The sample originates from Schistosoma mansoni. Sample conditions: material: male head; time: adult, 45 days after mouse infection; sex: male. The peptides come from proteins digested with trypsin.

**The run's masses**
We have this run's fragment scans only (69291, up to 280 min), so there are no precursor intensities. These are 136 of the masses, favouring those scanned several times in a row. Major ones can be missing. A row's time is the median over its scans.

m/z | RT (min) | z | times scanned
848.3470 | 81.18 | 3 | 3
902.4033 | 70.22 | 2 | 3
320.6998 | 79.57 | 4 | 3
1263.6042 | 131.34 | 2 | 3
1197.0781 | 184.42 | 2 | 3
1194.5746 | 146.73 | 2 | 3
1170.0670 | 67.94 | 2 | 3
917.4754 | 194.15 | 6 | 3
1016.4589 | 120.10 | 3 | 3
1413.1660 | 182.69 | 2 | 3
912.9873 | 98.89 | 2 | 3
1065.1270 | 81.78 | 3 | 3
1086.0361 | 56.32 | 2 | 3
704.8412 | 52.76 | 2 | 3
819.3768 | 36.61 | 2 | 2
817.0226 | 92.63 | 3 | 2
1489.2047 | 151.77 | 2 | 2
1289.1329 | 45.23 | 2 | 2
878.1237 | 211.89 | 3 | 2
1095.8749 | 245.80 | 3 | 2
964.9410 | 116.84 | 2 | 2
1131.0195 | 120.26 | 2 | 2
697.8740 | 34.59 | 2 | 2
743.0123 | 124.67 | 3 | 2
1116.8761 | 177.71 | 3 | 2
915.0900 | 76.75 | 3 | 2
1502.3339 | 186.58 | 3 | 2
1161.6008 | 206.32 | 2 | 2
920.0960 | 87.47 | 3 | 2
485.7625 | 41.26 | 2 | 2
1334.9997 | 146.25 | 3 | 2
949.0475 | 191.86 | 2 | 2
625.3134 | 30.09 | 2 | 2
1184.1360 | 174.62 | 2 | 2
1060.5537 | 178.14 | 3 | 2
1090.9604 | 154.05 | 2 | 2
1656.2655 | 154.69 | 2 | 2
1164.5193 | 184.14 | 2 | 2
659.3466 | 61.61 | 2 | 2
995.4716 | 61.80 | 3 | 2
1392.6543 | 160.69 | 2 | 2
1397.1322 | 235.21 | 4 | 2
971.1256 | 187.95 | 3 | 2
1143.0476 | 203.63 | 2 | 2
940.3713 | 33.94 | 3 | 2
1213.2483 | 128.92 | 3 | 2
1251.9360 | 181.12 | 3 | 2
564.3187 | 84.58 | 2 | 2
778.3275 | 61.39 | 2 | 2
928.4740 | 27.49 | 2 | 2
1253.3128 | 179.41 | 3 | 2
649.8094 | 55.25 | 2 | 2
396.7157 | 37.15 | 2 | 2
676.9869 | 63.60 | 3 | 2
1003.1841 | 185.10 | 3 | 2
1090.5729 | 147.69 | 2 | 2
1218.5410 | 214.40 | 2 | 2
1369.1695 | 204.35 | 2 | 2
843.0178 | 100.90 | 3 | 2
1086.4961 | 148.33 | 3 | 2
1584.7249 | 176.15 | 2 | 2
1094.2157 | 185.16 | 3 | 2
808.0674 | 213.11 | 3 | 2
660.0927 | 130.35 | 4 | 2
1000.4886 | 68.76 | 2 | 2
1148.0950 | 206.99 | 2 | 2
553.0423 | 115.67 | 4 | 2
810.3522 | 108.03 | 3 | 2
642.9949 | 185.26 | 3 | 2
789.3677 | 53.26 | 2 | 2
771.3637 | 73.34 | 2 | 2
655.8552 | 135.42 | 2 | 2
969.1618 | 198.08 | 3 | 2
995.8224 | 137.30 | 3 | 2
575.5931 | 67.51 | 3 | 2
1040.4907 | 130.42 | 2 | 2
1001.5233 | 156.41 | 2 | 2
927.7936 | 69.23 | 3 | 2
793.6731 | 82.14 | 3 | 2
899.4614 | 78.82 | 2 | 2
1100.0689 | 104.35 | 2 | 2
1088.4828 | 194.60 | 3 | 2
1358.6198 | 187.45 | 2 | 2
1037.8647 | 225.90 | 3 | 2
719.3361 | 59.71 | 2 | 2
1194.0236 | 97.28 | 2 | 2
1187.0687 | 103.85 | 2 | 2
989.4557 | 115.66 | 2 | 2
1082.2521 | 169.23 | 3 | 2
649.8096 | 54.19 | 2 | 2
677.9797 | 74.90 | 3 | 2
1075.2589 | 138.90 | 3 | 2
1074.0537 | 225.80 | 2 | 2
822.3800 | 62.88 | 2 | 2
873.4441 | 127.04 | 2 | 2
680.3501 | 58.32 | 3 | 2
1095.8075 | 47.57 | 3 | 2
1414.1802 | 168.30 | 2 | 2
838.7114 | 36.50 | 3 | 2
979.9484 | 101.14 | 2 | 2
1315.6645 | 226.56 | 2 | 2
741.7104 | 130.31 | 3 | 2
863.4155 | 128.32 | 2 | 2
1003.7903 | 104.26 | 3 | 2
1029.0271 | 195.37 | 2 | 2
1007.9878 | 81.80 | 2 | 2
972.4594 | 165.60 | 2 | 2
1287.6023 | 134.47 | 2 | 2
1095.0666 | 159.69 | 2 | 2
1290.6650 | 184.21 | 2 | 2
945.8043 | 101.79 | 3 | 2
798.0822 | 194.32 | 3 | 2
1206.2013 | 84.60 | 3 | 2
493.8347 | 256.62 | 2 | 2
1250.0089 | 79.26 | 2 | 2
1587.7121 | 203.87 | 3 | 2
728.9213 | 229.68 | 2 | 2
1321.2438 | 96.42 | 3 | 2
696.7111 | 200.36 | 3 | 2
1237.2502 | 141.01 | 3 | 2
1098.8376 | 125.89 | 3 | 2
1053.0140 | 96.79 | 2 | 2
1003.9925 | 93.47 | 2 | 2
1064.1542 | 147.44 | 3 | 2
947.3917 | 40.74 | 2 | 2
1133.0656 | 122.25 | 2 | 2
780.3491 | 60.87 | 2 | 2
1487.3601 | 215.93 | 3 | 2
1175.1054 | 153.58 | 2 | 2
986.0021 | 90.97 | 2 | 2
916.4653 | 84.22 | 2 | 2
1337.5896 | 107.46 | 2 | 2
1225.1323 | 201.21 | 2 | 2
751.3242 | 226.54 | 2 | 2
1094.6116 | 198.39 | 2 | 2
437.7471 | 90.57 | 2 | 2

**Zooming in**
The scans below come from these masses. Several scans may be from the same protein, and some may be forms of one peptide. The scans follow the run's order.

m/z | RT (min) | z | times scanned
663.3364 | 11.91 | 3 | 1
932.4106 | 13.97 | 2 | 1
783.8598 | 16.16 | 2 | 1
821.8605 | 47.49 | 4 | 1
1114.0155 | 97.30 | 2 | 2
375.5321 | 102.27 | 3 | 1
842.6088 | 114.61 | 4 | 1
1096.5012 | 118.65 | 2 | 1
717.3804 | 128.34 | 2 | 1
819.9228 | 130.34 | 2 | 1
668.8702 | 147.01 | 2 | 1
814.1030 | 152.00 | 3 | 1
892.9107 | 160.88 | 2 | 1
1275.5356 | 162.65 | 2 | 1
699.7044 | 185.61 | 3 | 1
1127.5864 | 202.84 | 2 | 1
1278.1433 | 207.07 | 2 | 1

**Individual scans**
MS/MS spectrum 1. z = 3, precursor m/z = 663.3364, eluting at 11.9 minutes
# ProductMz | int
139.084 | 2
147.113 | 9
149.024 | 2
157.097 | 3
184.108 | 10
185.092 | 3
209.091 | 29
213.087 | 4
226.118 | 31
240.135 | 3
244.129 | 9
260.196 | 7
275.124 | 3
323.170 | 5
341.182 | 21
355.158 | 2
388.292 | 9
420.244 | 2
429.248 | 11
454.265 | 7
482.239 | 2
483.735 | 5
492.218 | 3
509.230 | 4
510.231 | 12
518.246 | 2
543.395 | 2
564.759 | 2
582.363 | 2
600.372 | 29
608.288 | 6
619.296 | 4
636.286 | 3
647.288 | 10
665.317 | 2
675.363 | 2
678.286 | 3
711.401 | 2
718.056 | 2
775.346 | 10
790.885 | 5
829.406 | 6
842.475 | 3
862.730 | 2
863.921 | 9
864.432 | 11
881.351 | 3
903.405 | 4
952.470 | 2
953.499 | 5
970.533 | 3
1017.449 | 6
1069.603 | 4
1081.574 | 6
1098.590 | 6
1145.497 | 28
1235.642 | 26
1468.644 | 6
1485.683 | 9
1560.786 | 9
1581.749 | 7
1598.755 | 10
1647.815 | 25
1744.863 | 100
Peptide: DKPSSTHHQQNQPDKLK (99%)
Protein: HATPase_c domain-containing protein (A0A5K4FAB9)
Peaks accounted for:
1744.863  y15
226.118  b2-H2O
600.372  y5
1235.642  y10
1647.815  y14
341.182  b3
510.231  internal-PSSTH
864.432  y15-NH3++
647.288  internal-PSSTHH
244.129  b2
1560.786  y13
388.292  y3
1485.683  b13
147.113  y1
260.196  y2
454.265  internal-PDKL
1468.644  b13-NH3
1081.574  y9-NH3
1098.590  y9
323.170  b3-H2O
953.499  y8-NH3
213.087  internal-PD
157.097  internal-PS-CO
842.475  y7
970.533  y8
185.092  internal-PS
275.124  internal-HH
711.401  y6-NH3
582.363  y5-H2O
564.759  b10-H2O++

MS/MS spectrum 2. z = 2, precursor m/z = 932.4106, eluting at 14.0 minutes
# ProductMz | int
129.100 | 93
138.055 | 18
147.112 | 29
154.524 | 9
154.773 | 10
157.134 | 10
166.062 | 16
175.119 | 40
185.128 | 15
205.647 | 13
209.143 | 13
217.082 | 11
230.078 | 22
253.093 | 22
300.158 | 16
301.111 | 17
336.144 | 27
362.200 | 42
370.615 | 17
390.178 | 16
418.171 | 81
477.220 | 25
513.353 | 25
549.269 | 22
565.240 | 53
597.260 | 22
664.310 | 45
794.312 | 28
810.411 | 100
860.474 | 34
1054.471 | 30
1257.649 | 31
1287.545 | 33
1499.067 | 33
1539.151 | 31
Peptide: LADNYSNDNDKHDTNK (80%)
Protein: HATPase_c domain-containing protein (A0A5K4FAB9), if the peptide is right
Peaks accounted for:
129.100  y1-H2O
362.200  y3
1287.545  y11
147.112  y1
477.220  y8-H2O++
597.260  y5-NH3
300.158  b3
185.128  b2
157.134  a2

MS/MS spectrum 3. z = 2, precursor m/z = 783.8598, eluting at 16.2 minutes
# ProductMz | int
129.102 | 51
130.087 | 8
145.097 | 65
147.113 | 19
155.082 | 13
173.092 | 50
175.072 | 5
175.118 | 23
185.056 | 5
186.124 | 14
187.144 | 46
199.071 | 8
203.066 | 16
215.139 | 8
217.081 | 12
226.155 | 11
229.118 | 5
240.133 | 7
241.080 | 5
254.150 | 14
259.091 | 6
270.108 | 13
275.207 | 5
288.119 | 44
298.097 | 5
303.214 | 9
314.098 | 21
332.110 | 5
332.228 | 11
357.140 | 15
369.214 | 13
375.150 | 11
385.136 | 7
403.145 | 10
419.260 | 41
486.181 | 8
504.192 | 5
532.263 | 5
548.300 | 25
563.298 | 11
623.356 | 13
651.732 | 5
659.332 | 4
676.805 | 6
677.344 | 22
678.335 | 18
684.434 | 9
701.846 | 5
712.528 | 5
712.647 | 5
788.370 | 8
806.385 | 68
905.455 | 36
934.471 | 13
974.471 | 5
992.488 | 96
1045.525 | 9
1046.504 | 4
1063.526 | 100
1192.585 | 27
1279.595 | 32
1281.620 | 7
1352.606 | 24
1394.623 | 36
Peptide: TADSEASVEEESGKK (99%)
Protein: HATPase_c domain-containing protein (A0A5K4FAB9)
Peaks accounted for:
1063.526  y10
992.488  y9
806.385  y7
145.097  a2
129.102  y1-H2O
173.092  b2
288.119  b3
419.260  y4
1394.623  y13
905.455  y8
1279.595  y12
548.300  y5
677.344  y6
314.098  internal-DSE-H2O
147.113  y1
203.066  internal-DS
357.140  b4-H2O
186.124  internal-GK
155.082  b2-H2O
270.108  b3-H2O
217.081  internal-SE
375.150  b4
332.228  y3
403.145  internal-ADSE
199.071  internal-SE-H2O
788.370  y7-H2O
130.087  y1-NH3
486.181  b5-H2O
259.091  internal-EE
275.207  y2
175.072  internal-DS-CO
241.080  internal-EE-H2O
532.263  y10++
185.056  internal-DS-H2O
504.192  b5
332.110  internal-DSE
974.471  y9-H2O
229.118  internal-VE
659.332  y6-H2O
1046.504  y10-NH3

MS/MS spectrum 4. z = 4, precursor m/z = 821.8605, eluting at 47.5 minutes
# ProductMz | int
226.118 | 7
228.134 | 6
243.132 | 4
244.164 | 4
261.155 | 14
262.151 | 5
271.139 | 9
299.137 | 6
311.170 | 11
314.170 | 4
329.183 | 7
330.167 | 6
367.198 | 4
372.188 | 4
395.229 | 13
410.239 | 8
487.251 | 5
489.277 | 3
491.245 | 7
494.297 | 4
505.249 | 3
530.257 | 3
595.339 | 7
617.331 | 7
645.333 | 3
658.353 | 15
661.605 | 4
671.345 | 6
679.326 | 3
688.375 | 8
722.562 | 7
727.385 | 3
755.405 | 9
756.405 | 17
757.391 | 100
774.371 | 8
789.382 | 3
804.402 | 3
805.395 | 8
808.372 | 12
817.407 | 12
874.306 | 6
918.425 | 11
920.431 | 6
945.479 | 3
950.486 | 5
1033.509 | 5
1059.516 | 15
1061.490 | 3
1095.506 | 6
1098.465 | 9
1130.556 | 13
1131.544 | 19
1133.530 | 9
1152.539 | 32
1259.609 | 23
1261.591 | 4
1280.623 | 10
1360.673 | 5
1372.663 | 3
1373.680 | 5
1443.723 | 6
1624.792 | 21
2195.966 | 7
Peptide: TPNSEDDDSKGEEDEDQLKGSTVESTTENK (90%)
Protein: HATPase_c domain-containing protein (A0A5K4FAB9)
Peaks accounted for:
1152.539  y11
261.155  y2
808.372  y7
1280.623  y12
491.245  y4
2195.966  y20
1095.506  y10
874.306  b8
372.188  y3-H2O
679.326  y6

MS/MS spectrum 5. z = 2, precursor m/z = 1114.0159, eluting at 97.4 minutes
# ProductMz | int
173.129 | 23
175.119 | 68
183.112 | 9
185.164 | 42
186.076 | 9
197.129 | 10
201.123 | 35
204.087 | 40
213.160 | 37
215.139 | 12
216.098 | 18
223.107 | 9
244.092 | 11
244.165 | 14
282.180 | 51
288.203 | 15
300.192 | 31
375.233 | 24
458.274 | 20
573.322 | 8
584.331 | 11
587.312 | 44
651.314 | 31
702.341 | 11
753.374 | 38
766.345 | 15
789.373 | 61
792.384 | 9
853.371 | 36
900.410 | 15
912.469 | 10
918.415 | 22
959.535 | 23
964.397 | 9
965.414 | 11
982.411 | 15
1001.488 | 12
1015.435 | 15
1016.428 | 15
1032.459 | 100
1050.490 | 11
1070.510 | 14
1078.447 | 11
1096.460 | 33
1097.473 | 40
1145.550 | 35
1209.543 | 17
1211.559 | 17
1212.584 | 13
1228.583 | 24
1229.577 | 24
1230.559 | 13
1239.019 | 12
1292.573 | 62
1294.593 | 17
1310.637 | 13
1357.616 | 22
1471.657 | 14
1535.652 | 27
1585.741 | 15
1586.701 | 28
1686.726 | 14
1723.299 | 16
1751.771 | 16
Peptide: VLSLTNNEM(+15.99)LNESDEM(+15.99)SIR (99%)
Protein: HATPase_c domain-containing protein (A0A5K4FAB9)
Peaks accounted for:
1032.459  y9-CH4SO
175.119  y1
1292.573  y11-CH4SO
789.373  y7-CH4SO
282.180  b3-H2O
587.312  y5-CH4SO
185.164  a2
1097.473  y9 iso1
213.160  b2
853.371  y7
1145.550  y10-CH4SO
1096.460  y9
651.314  y5
300.192  b3
1229.577  b11-NH3 iso1
375.233  y3
1228.583  b11-NH3
918.415  y8-CH4SO
1357.616  b12-NH3
458.274  y4-CH4SO
1209.543  y10
982.411  y8
766.345  y6
288.203  y2
702.341  y6-CH4SO
1078.447  y9-H2O
964.397  y8-H2O

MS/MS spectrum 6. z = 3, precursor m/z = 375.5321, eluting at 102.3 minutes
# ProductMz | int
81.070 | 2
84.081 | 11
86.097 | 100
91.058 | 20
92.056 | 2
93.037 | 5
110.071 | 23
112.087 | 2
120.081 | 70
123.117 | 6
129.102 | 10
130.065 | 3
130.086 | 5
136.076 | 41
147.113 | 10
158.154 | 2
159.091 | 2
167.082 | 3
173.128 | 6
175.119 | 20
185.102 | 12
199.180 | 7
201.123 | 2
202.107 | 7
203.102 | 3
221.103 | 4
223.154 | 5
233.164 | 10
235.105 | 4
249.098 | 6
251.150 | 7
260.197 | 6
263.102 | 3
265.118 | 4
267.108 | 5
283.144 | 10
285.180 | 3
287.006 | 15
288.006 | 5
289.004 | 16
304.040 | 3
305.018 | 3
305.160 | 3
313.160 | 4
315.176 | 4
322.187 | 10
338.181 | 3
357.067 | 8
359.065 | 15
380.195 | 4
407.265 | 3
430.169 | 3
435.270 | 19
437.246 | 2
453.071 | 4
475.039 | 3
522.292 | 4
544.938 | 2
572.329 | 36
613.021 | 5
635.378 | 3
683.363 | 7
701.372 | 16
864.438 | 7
Peptide: LFYEHLFR (90%)
Protein: Putative neuronal calcium sensor (G4V5N3)
Peaks accounted for:
86.097  immonium L/I
120.081  immonium F
136.076  immonium Y
572.329  y4
110.071  immonium H
175.119  y1
435.270  y3
701.372  y5
233.164  a2
322.187  y2
864.438  y6
683.363  y5-H2O
251.150  internal-HL
249.098  internal-EH-H2O
267.108  internal-EH
223.154  internal-HL-CO
380.195  internal-EHL
305.160  y2-NH3
430.169  internal-YEH
112.087  immonium R-NH3

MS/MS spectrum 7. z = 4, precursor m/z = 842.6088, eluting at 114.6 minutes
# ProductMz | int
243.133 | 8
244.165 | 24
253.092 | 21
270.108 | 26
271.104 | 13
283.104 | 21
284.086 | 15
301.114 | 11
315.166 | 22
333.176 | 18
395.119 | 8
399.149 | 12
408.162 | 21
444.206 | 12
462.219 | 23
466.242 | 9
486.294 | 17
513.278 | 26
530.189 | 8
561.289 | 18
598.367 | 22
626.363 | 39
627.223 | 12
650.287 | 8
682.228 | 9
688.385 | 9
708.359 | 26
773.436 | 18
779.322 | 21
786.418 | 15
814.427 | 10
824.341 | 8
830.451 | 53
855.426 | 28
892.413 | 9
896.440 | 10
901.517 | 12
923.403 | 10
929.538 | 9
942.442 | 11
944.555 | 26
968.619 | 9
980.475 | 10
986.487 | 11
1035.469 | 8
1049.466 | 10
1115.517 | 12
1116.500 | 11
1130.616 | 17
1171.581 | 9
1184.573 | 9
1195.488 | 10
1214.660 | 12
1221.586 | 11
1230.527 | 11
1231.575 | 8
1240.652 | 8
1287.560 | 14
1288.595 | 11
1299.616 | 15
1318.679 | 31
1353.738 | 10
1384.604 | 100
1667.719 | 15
Peptide: RIENIFGVEDDDSGHDTEEDDSLEEIHDH (90%)
Protein: HATPase_c domain-containing protein (A0A5K4FAB9)
Peaks accounted for:
830.451  b7
626.363  b5
513.278  b4
598.367  a5
253.092  y2-H2O
408.162  y3
779.322  y6
773.436  b6
1667.719  b15-NH3
271.104  y2
892.413  y7
650.287  y5

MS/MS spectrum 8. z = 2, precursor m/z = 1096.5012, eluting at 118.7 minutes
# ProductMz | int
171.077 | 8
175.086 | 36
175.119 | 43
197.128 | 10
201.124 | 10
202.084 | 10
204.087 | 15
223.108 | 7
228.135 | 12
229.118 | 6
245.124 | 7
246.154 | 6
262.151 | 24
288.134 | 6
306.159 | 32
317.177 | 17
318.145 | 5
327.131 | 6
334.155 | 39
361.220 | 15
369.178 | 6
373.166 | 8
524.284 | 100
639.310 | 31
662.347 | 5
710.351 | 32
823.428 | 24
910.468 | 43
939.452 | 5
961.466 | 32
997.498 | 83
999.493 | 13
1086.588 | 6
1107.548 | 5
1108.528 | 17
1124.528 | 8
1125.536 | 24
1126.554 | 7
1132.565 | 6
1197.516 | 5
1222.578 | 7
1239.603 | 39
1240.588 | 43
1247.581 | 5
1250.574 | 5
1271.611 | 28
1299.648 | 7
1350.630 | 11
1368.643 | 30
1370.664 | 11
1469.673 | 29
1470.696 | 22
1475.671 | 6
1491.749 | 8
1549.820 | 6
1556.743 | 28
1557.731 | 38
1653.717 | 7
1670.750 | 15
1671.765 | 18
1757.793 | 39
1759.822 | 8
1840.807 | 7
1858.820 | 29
Peptide: FWTSNSTENQSSLADYVSR (99%)
Protein: HATPase_c domain-containing protein (A0A5K4FAB9)
Peaks accounted for:
524.284  y4
997.498  y9
175.119  y1
910.468  y8
1239.603  y11
334.155  b2
1757.793  y16
306.159  a2
710.351  y6
639.310  y5
1368.643  y12
1858.820  y17
1469.673  y13
1556.743  y14
823.428  y7
262.151  y2
1125.536  y10
1671.765  y15 iso1
1108.528  y10-NH3
1670.750  y15
361.220  y3
1350.630  y12-H2O
201.124  internal-SL
202.084  internal-SN
1222.578  y11-NH3
1653.717  y15-NH3
245.124  y2-NH3
1840.807  y17-H2O
288.134  internal-WT
1107.548  y10-H2O

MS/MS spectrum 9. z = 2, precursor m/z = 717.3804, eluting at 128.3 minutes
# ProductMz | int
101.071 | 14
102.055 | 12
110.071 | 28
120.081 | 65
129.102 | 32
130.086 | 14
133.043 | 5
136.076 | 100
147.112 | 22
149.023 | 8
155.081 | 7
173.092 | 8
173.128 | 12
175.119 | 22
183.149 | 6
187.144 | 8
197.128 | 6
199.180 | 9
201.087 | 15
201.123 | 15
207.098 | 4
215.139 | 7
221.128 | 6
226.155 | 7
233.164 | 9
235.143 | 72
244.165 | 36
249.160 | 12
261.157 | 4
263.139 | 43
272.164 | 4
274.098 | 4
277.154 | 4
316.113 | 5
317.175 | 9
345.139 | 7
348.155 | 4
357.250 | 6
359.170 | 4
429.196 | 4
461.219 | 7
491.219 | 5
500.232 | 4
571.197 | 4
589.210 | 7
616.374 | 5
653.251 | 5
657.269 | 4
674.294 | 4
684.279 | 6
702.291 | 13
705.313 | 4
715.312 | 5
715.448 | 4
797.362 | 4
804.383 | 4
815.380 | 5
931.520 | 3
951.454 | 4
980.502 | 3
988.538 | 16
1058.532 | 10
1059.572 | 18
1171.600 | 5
Peptide: VYISDAAEDLLPK (90%)
Protein: HATPase_c domain-containing protein (A0A5K4FAB9)
Peaks accounted for:
136.076  immonium Y
235.143  a2
263.139  b2
244.165  y2
129.102  y1-H2O
147.112  y1
130.086  y1-NH3
102.055  immonium E
1058.532  y10
345.139  internal-SDAA
226.155  y2-H2O
357.250  y3
316.113  internal-AED
429.196  internal-AEDL

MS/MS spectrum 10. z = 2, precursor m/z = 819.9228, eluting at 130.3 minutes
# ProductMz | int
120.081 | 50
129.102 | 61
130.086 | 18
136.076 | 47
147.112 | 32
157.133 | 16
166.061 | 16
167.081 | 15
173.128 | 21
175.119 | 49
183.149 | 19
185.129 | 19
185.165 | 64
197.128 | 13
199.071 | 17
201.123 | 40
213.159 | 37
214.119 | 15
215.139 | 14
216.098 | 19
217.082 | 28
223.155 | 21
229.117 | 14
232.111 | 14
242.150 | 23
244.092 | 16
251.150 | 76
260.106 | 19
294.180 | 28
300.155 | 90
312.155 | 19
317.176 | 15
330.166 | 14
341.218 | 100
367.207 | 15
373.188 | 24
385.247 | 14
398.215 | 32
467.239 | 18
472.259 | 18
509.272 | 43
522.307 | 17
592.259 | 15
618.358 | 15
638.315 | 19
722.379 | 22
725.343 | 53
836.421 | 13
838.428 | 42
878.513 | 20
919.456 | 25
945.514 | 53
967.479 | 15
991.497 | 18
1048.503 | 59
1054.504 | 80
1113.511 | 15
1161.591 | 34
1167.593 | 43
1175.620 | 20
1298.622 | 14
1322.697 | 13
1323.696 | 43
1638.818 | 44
Peptide: VIQMISELSESQFK (99%)
Protein: HATPase_c domain-containing protein (A0A5K4FAB9)
Peaks accounted for:
341.218  b3
1054.504  y9
185.165  a2
129.102  y1-H2O
725.343  y6
120.081  immonium F
1167.593  y10
509.272  y4
838.428  y7
213.159  b2
147.112  y1
294.180  y2
373.188  internal-IQM
638.315  y5
312.155  internal-ISE-H2O
472.259  b4
130.086  y1-NH3
967.479  y8
1298.622  y11
330.166  internal-ISE

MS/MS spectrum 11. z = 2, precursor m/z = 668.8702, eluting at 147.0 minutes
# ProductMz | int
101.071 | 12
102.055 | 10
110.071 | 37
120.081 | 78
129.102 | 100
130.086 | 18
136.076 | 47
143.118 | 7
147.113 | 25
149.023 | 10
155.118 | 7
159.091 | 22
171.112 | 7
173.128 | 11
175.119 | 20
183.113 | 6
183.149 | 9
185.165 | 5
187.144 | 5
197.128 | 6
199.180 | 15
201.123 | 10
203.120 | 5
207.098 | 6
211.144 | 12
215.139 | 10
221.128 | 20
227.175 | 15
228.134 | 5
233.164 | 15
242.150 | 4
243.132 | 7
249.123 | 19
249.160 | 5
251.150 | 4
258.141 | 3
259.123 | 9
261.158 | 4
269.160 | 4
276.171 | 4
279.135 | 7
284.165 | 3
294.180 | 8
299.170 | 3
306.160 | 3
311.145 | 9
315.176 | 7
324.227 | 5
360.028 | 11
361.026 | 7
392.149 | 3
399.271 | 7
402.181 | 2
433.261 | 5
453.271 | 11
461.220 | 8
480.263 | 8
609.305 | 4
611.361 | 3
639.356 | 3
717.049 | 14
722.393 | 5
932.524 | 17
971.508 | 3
Peptide: EFKPLLEWFK (99%)
Protein: HATPase_c domain-containing protein (A0A5K4FAB9)
Peaks accounted for:
129.102  y1-H2O
120.081  immonium F
147.113  y1
159.091  immonium W
249.123  a2
130.086  y1-NH3
932.524  y7
453.271  internal-PLLE
102.055  a1
294.180  y2
480.263  y3
722.393  y5
324.227  internal-PLL
276.171  y2-H2O
609.305  y4
299.170  b5-H2O++
639.356  internal-PLLEW

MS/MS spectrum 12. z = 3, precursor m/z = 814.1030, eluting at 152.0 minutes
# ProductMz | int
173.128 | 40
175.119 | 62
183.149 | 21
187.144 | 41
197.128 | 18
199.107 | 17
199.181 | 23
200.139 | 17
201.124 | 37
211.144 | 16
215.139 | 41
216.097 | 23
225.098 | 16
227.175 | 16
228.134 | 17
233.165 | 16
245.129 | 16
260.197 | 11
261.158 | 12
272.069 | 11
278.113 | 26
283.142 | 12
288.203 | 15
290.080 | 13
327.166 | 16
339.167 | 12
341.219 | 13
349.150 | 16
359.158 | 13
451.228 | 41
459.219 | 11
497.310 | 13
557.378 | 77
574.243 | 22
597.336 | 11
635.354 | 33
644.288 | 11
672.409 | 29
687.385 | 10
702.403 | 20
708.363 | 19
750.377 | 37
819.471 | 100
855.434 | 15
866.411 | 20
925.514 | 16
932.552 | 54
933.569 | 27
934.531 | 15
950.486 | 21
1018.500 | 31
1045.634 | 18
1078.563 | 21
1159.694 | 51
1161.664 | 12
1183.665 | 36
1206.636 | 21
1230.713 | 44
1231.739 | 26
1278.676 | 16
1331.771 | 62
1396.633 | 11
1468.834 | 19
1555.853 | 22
Peptide: TNKDDPTISHTANLLFDVAVLR (99%)
Protein: HATPase_c domain-containing protein (A0A5K4FAB9)
Peaks accounted for:
819.471  y7
557.378  y5
1331.771  y12
175.119  y1
932.552  y8
1159.694  y10
1230.713  y11
215.139  internal-TI
187.144  internal-TI-CO
173.128  internal-IS-CO
201.124  internal-IS
1018.500  b19-H2O++
672.409  y6
199.181  internal-LL-CO
216.097  b2
1555.853  y14
574.243  b5
1468.834  y13
197.128  internal-TI-H2O
1045.634  y9
199.107  internal-PT
228.134  internal-NL
200.139  internal-NL-CO
327.166  b3-NH3
233.165  internal-LF-CO
225.098  internal-SH
227.175  internal-LL
925.514  y17-NH3++
288.203  y2
359.158  internal-KDD
341.219  internal-NLL
261.158  internal-LF
459.219  b4

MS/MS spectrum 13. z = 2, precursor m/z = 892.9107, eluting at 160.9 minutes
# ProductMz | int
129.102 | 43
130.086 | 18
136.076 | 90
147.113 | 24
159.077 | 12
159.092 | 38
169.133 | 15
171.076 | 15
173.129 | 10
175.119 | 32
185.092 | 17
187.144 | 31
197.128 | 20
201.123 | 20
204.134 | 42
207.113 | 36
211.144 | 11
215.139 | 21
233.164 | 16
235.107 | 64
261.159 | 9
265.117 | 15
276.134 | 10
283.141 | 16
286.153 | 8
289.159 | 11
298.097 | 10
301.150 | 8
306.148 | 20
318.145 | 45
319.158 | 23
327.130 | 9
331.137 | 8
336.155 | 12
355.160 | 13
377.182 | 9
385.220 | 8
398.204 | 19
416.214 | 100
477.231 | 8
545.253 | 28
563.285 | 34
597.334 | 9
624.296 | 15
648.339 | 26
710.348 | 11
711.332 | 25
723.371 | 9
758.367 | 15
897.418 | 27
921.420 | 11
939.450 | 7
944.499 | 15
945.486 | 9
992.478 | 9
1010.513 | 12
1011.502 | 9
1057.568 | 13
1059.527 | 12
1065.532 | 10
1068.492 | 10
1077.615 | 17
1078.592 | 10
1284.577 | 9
Peptide: STFLSM(+15.99)YTQFFPDGK (99%)
Protein: Putative neuronal calcium sensor (G4V5N3)
Peaks accounted for:
416.214  y4
136.076  immonium Y
318.145  b3-H2O
129.102  y1-H2O
204.134  y2
563.285  y5
147.113  y1
319.158  y3
398.204  y4-H2O
130.086  y1-NH3
171.076  b2-H2O
336.155  b3
710.348  y6
377.182  internal-TQF
301.150  y3-H2O
939.450  y8

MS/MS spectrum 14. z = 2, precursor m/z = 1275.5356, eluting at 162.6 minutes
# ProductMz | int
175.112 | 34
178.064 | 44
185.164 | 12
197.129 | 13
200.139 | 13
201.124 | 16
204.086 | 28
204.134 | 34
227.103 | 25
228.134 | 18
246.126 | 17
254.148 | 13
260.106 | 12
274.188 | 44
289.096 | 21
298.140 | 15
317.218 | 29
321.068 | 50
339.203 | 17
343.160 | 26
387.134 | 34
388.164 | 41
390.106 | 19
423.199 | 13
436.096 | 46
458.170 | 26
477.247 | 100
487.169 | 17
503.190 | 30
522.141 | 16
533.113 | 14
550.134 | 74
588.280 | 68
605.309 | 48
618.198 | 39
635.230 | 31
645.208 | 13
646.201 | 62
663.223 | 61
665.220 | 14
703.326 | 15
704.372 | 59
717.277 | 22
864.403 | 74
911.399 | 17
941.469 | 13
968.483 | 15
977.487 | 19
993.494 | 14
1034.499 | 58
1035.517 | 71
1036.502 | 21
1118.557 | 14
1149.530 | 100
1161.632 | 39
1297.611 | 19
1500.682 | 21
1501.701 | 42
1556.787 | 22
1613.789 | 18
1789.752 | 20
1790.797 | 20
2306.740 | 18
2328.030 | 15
Peptide: none found

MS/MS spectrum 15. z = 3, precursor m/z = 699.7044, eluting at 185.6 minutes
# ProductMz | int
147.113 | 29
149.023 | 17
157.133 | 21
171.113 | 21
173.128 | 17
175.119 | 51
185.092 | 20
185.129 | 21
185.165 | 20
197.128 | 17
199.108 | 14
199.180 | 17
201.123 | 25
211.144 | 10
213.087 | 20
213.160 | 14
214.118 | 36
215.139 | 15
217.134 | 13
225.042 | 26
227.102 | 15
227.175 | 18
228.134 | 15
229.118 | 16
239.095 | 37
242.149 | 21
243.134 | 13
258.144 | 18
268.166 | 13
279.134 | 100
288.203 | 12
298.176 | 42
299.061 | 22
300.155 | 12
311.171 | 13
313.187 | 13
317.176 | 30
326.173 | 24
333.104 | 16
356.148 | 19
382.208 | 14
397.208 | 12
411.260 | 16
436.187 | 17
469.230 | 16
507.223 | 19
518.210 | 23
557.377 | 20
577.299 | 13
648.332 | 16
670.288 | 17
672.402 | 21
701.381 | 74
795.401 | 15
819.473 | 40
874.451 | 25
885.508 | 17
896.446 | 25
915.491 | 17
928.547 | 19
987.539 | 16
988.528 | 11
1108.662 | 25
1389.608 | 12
Compared with scan 12, the neutral mass is about 343.20 Da lighter. Recurring here: that scan's y1, y2, y5, y6 and y7.
Peptide: DDPTISHTANLLFDVAVLR (90%)
Protein: HATPase_c domain-containing protein (A0A5K4FAB9)
Peaks accounted for:
175.119  y1
819.473  y7
896.446  b17-H2O++
672.402  y6
557.377  y5
288.203  y2

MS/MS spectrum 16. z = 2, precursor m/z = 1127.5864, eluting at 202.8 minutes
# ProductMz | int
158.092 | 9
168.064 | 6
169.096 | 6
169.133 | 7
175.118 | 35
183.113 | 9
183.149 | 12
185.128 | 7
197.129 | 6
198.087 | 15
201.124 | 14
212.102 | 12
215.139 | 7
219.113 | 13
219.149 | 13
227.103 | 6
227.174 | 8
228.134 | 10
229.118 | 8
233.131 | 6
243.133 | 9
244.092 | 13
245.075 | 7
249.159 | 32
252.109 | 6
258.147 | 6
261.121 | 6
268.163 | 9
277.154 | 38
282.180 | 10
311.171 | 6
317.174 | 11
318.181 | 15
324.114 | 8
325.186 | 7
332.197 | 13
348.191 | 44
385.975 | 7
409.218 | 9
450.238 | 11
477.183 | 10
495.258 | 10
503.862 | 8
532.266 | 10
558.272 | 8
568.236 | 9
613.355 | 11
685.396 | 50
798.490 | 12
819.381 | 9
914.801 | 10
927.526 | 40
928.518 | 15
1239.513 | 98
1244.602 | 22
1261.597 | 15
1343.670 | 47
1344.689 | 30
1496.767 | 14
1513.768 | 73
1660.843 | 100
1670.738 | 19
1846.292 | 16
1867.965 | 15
Peptide: YLAFVFGIVDSDELPLNVSR (99%)
Protein: HATPase_c domain-containing protein (A0A5K4FAB9)
Peaks accounted for:
1660.843  y15
1513.768  y14
685.396  y6
1343.670  y12
348.191  b3
927.526  y8
277.154  b2
175.118  y1
249.159  a2
1244.602  y11
318.181  internal-AFV
1496.767  y14-NH3
219.113  internal-AF
332.197  internal-LAF
798.490  y7
228.134  internal-LN
495.258  b4
158.092  y1-NH3
243.133  internal-EL
325.186  internal-PLN
245.075  internal-DE
215.139  internal-EL-CO
185.128  internal-LA

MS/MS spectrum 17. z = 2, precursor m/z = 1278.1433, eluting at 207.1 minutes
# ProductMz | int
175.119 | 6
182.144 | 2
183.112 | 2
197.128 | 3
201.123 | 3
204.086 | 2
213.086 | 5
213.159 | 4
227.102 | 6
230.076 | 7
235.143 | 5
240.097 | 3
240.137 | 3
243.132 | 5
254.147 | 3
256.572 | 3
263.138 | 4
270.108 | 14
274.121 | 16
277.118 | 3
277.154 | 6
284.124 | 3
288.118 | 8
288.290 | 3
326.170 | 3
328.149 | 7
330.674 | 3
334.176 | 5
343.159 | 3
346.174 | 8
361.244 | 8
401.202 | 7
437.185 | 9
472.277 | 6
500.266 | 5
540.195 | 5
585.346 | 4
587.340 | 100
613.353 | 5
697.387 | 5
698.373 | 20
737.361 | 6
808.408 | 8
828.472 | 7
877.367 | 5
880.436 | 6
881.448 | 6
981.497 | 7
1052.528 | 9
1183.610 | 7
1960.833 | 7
Peptide: GTEIVLYLTEEAEDYLQPETLK isolated at M+1 (90%)
Protein: HATPase_c domain-containing protein (A0A5K4FAB9)
Peaks accounted for:
587.340  y5
698.373  y6-NH3
270.108  b3-H2O
361.244  y3
288.118  b3
328.149  internal-PET
401.202  b4
828.472  y7
227.102  internal-PE
472.277  y4-H2O
277.154  internal-LY
697.387  y6-H2O
613.353  b6
243.132  internal-EI
500.266  b5
213.159  internal-IV

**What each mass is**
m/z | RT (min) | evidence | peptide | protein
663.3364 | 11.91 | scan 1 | DKPSSTHHQQNQPDKLK | HATPase_c domain-containing protein (A0A5K4FAB9)
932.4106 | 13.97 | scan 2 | LADNYSNDNDKHDTNK (uncertain) | HATPase_c domain-containing protein (A0A5K4FAB9), if the peptide is right
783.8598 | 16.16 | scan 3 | TADSEASVEEESGKK | HATPase_c domain-containing protein (A0A5K4FAB9)
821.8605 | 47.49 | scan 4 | TPNSEDDDSKGEEDEDQLKGSTVESTTENK | HATPase_c domain-containing protein (A0A5K4FAB9)
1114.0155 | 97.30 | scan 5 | VLSLTNNEM(+15.99)LNESDEM(+15.99)SIR | HATPase_c domain-containing protein (A0A5K4FAB9)
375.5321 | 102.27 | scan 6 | LFYEHLFR | Putative neuronal calcium sensor (G4V5N3)
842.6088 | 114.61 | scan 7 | RIENIFGVEDDDSGHDTEEDDSLEEIHDH | HATPase_c domain-containing protein (A0A5K4FAB9)
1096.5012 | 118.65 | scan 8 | FWTSNSTENQSSLADYVSR | HATPase_c domain-containing protein (A0A5K4FAB9)
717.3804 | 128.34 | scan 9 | VYISDAAEDLLPK | HATPase_c domain-containing protein (A0A5K4FAB9)
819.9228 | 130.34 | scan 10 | VIQMISELSESQFK | HATPase_c domain-containing protein (A0A5K4FAB9)
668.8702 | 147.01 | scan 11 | EFKPLLEWFK | HATPase_c domain-containing protein (A0A5K4FAB9)
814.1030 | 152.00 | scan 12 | TNKDDPTISHTANLLFDVAVLR | HATPase_c domain-containing protein (A0A5K4FAB9)
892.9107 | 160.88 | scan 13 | STFLSM(+15.99)YTQFFPDGK | Putative neuronal calcium sensor (G4V5N3)
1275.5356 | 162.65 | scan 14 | no label | -
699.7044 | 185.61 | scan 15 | DDPTISHTANLLFDVAVLR | HATPase_c domain-containing protein (A0A5K4FAB9)
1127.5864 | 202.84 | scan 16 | YLAFVFGIVDSDELPLNVSR | HATPase_c domain-containing protein (A0A5K4FAB9)
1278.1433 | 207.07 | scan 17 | GTEIVLYLTEEAEDYLQPETLK isolated at M+1 | HATPase_c domain-containing protein (A0A5K4FAB9)

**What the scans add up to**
- Scans 1, 3, 4, 5, 7, 8, 9, 10, 11, 12, 15, 16 and 17: 13 peptides of HATPase_c domain-containing protein (A0A5K4FAB9). These scans cover residues 117-135, 243-264, 300-314, 409-441, 461-474, 504-522, 606-615, 694-715, 963-992, 1328-1344 and 2572-2600 of its 2600 residues. Scan 2 may belong here too.
- Scans 6 and 13: 2 peptides of Putative neuronal calcium sensor (G4V5N3). These scans cover residues 48-62 and 65-72 of its 190 residues.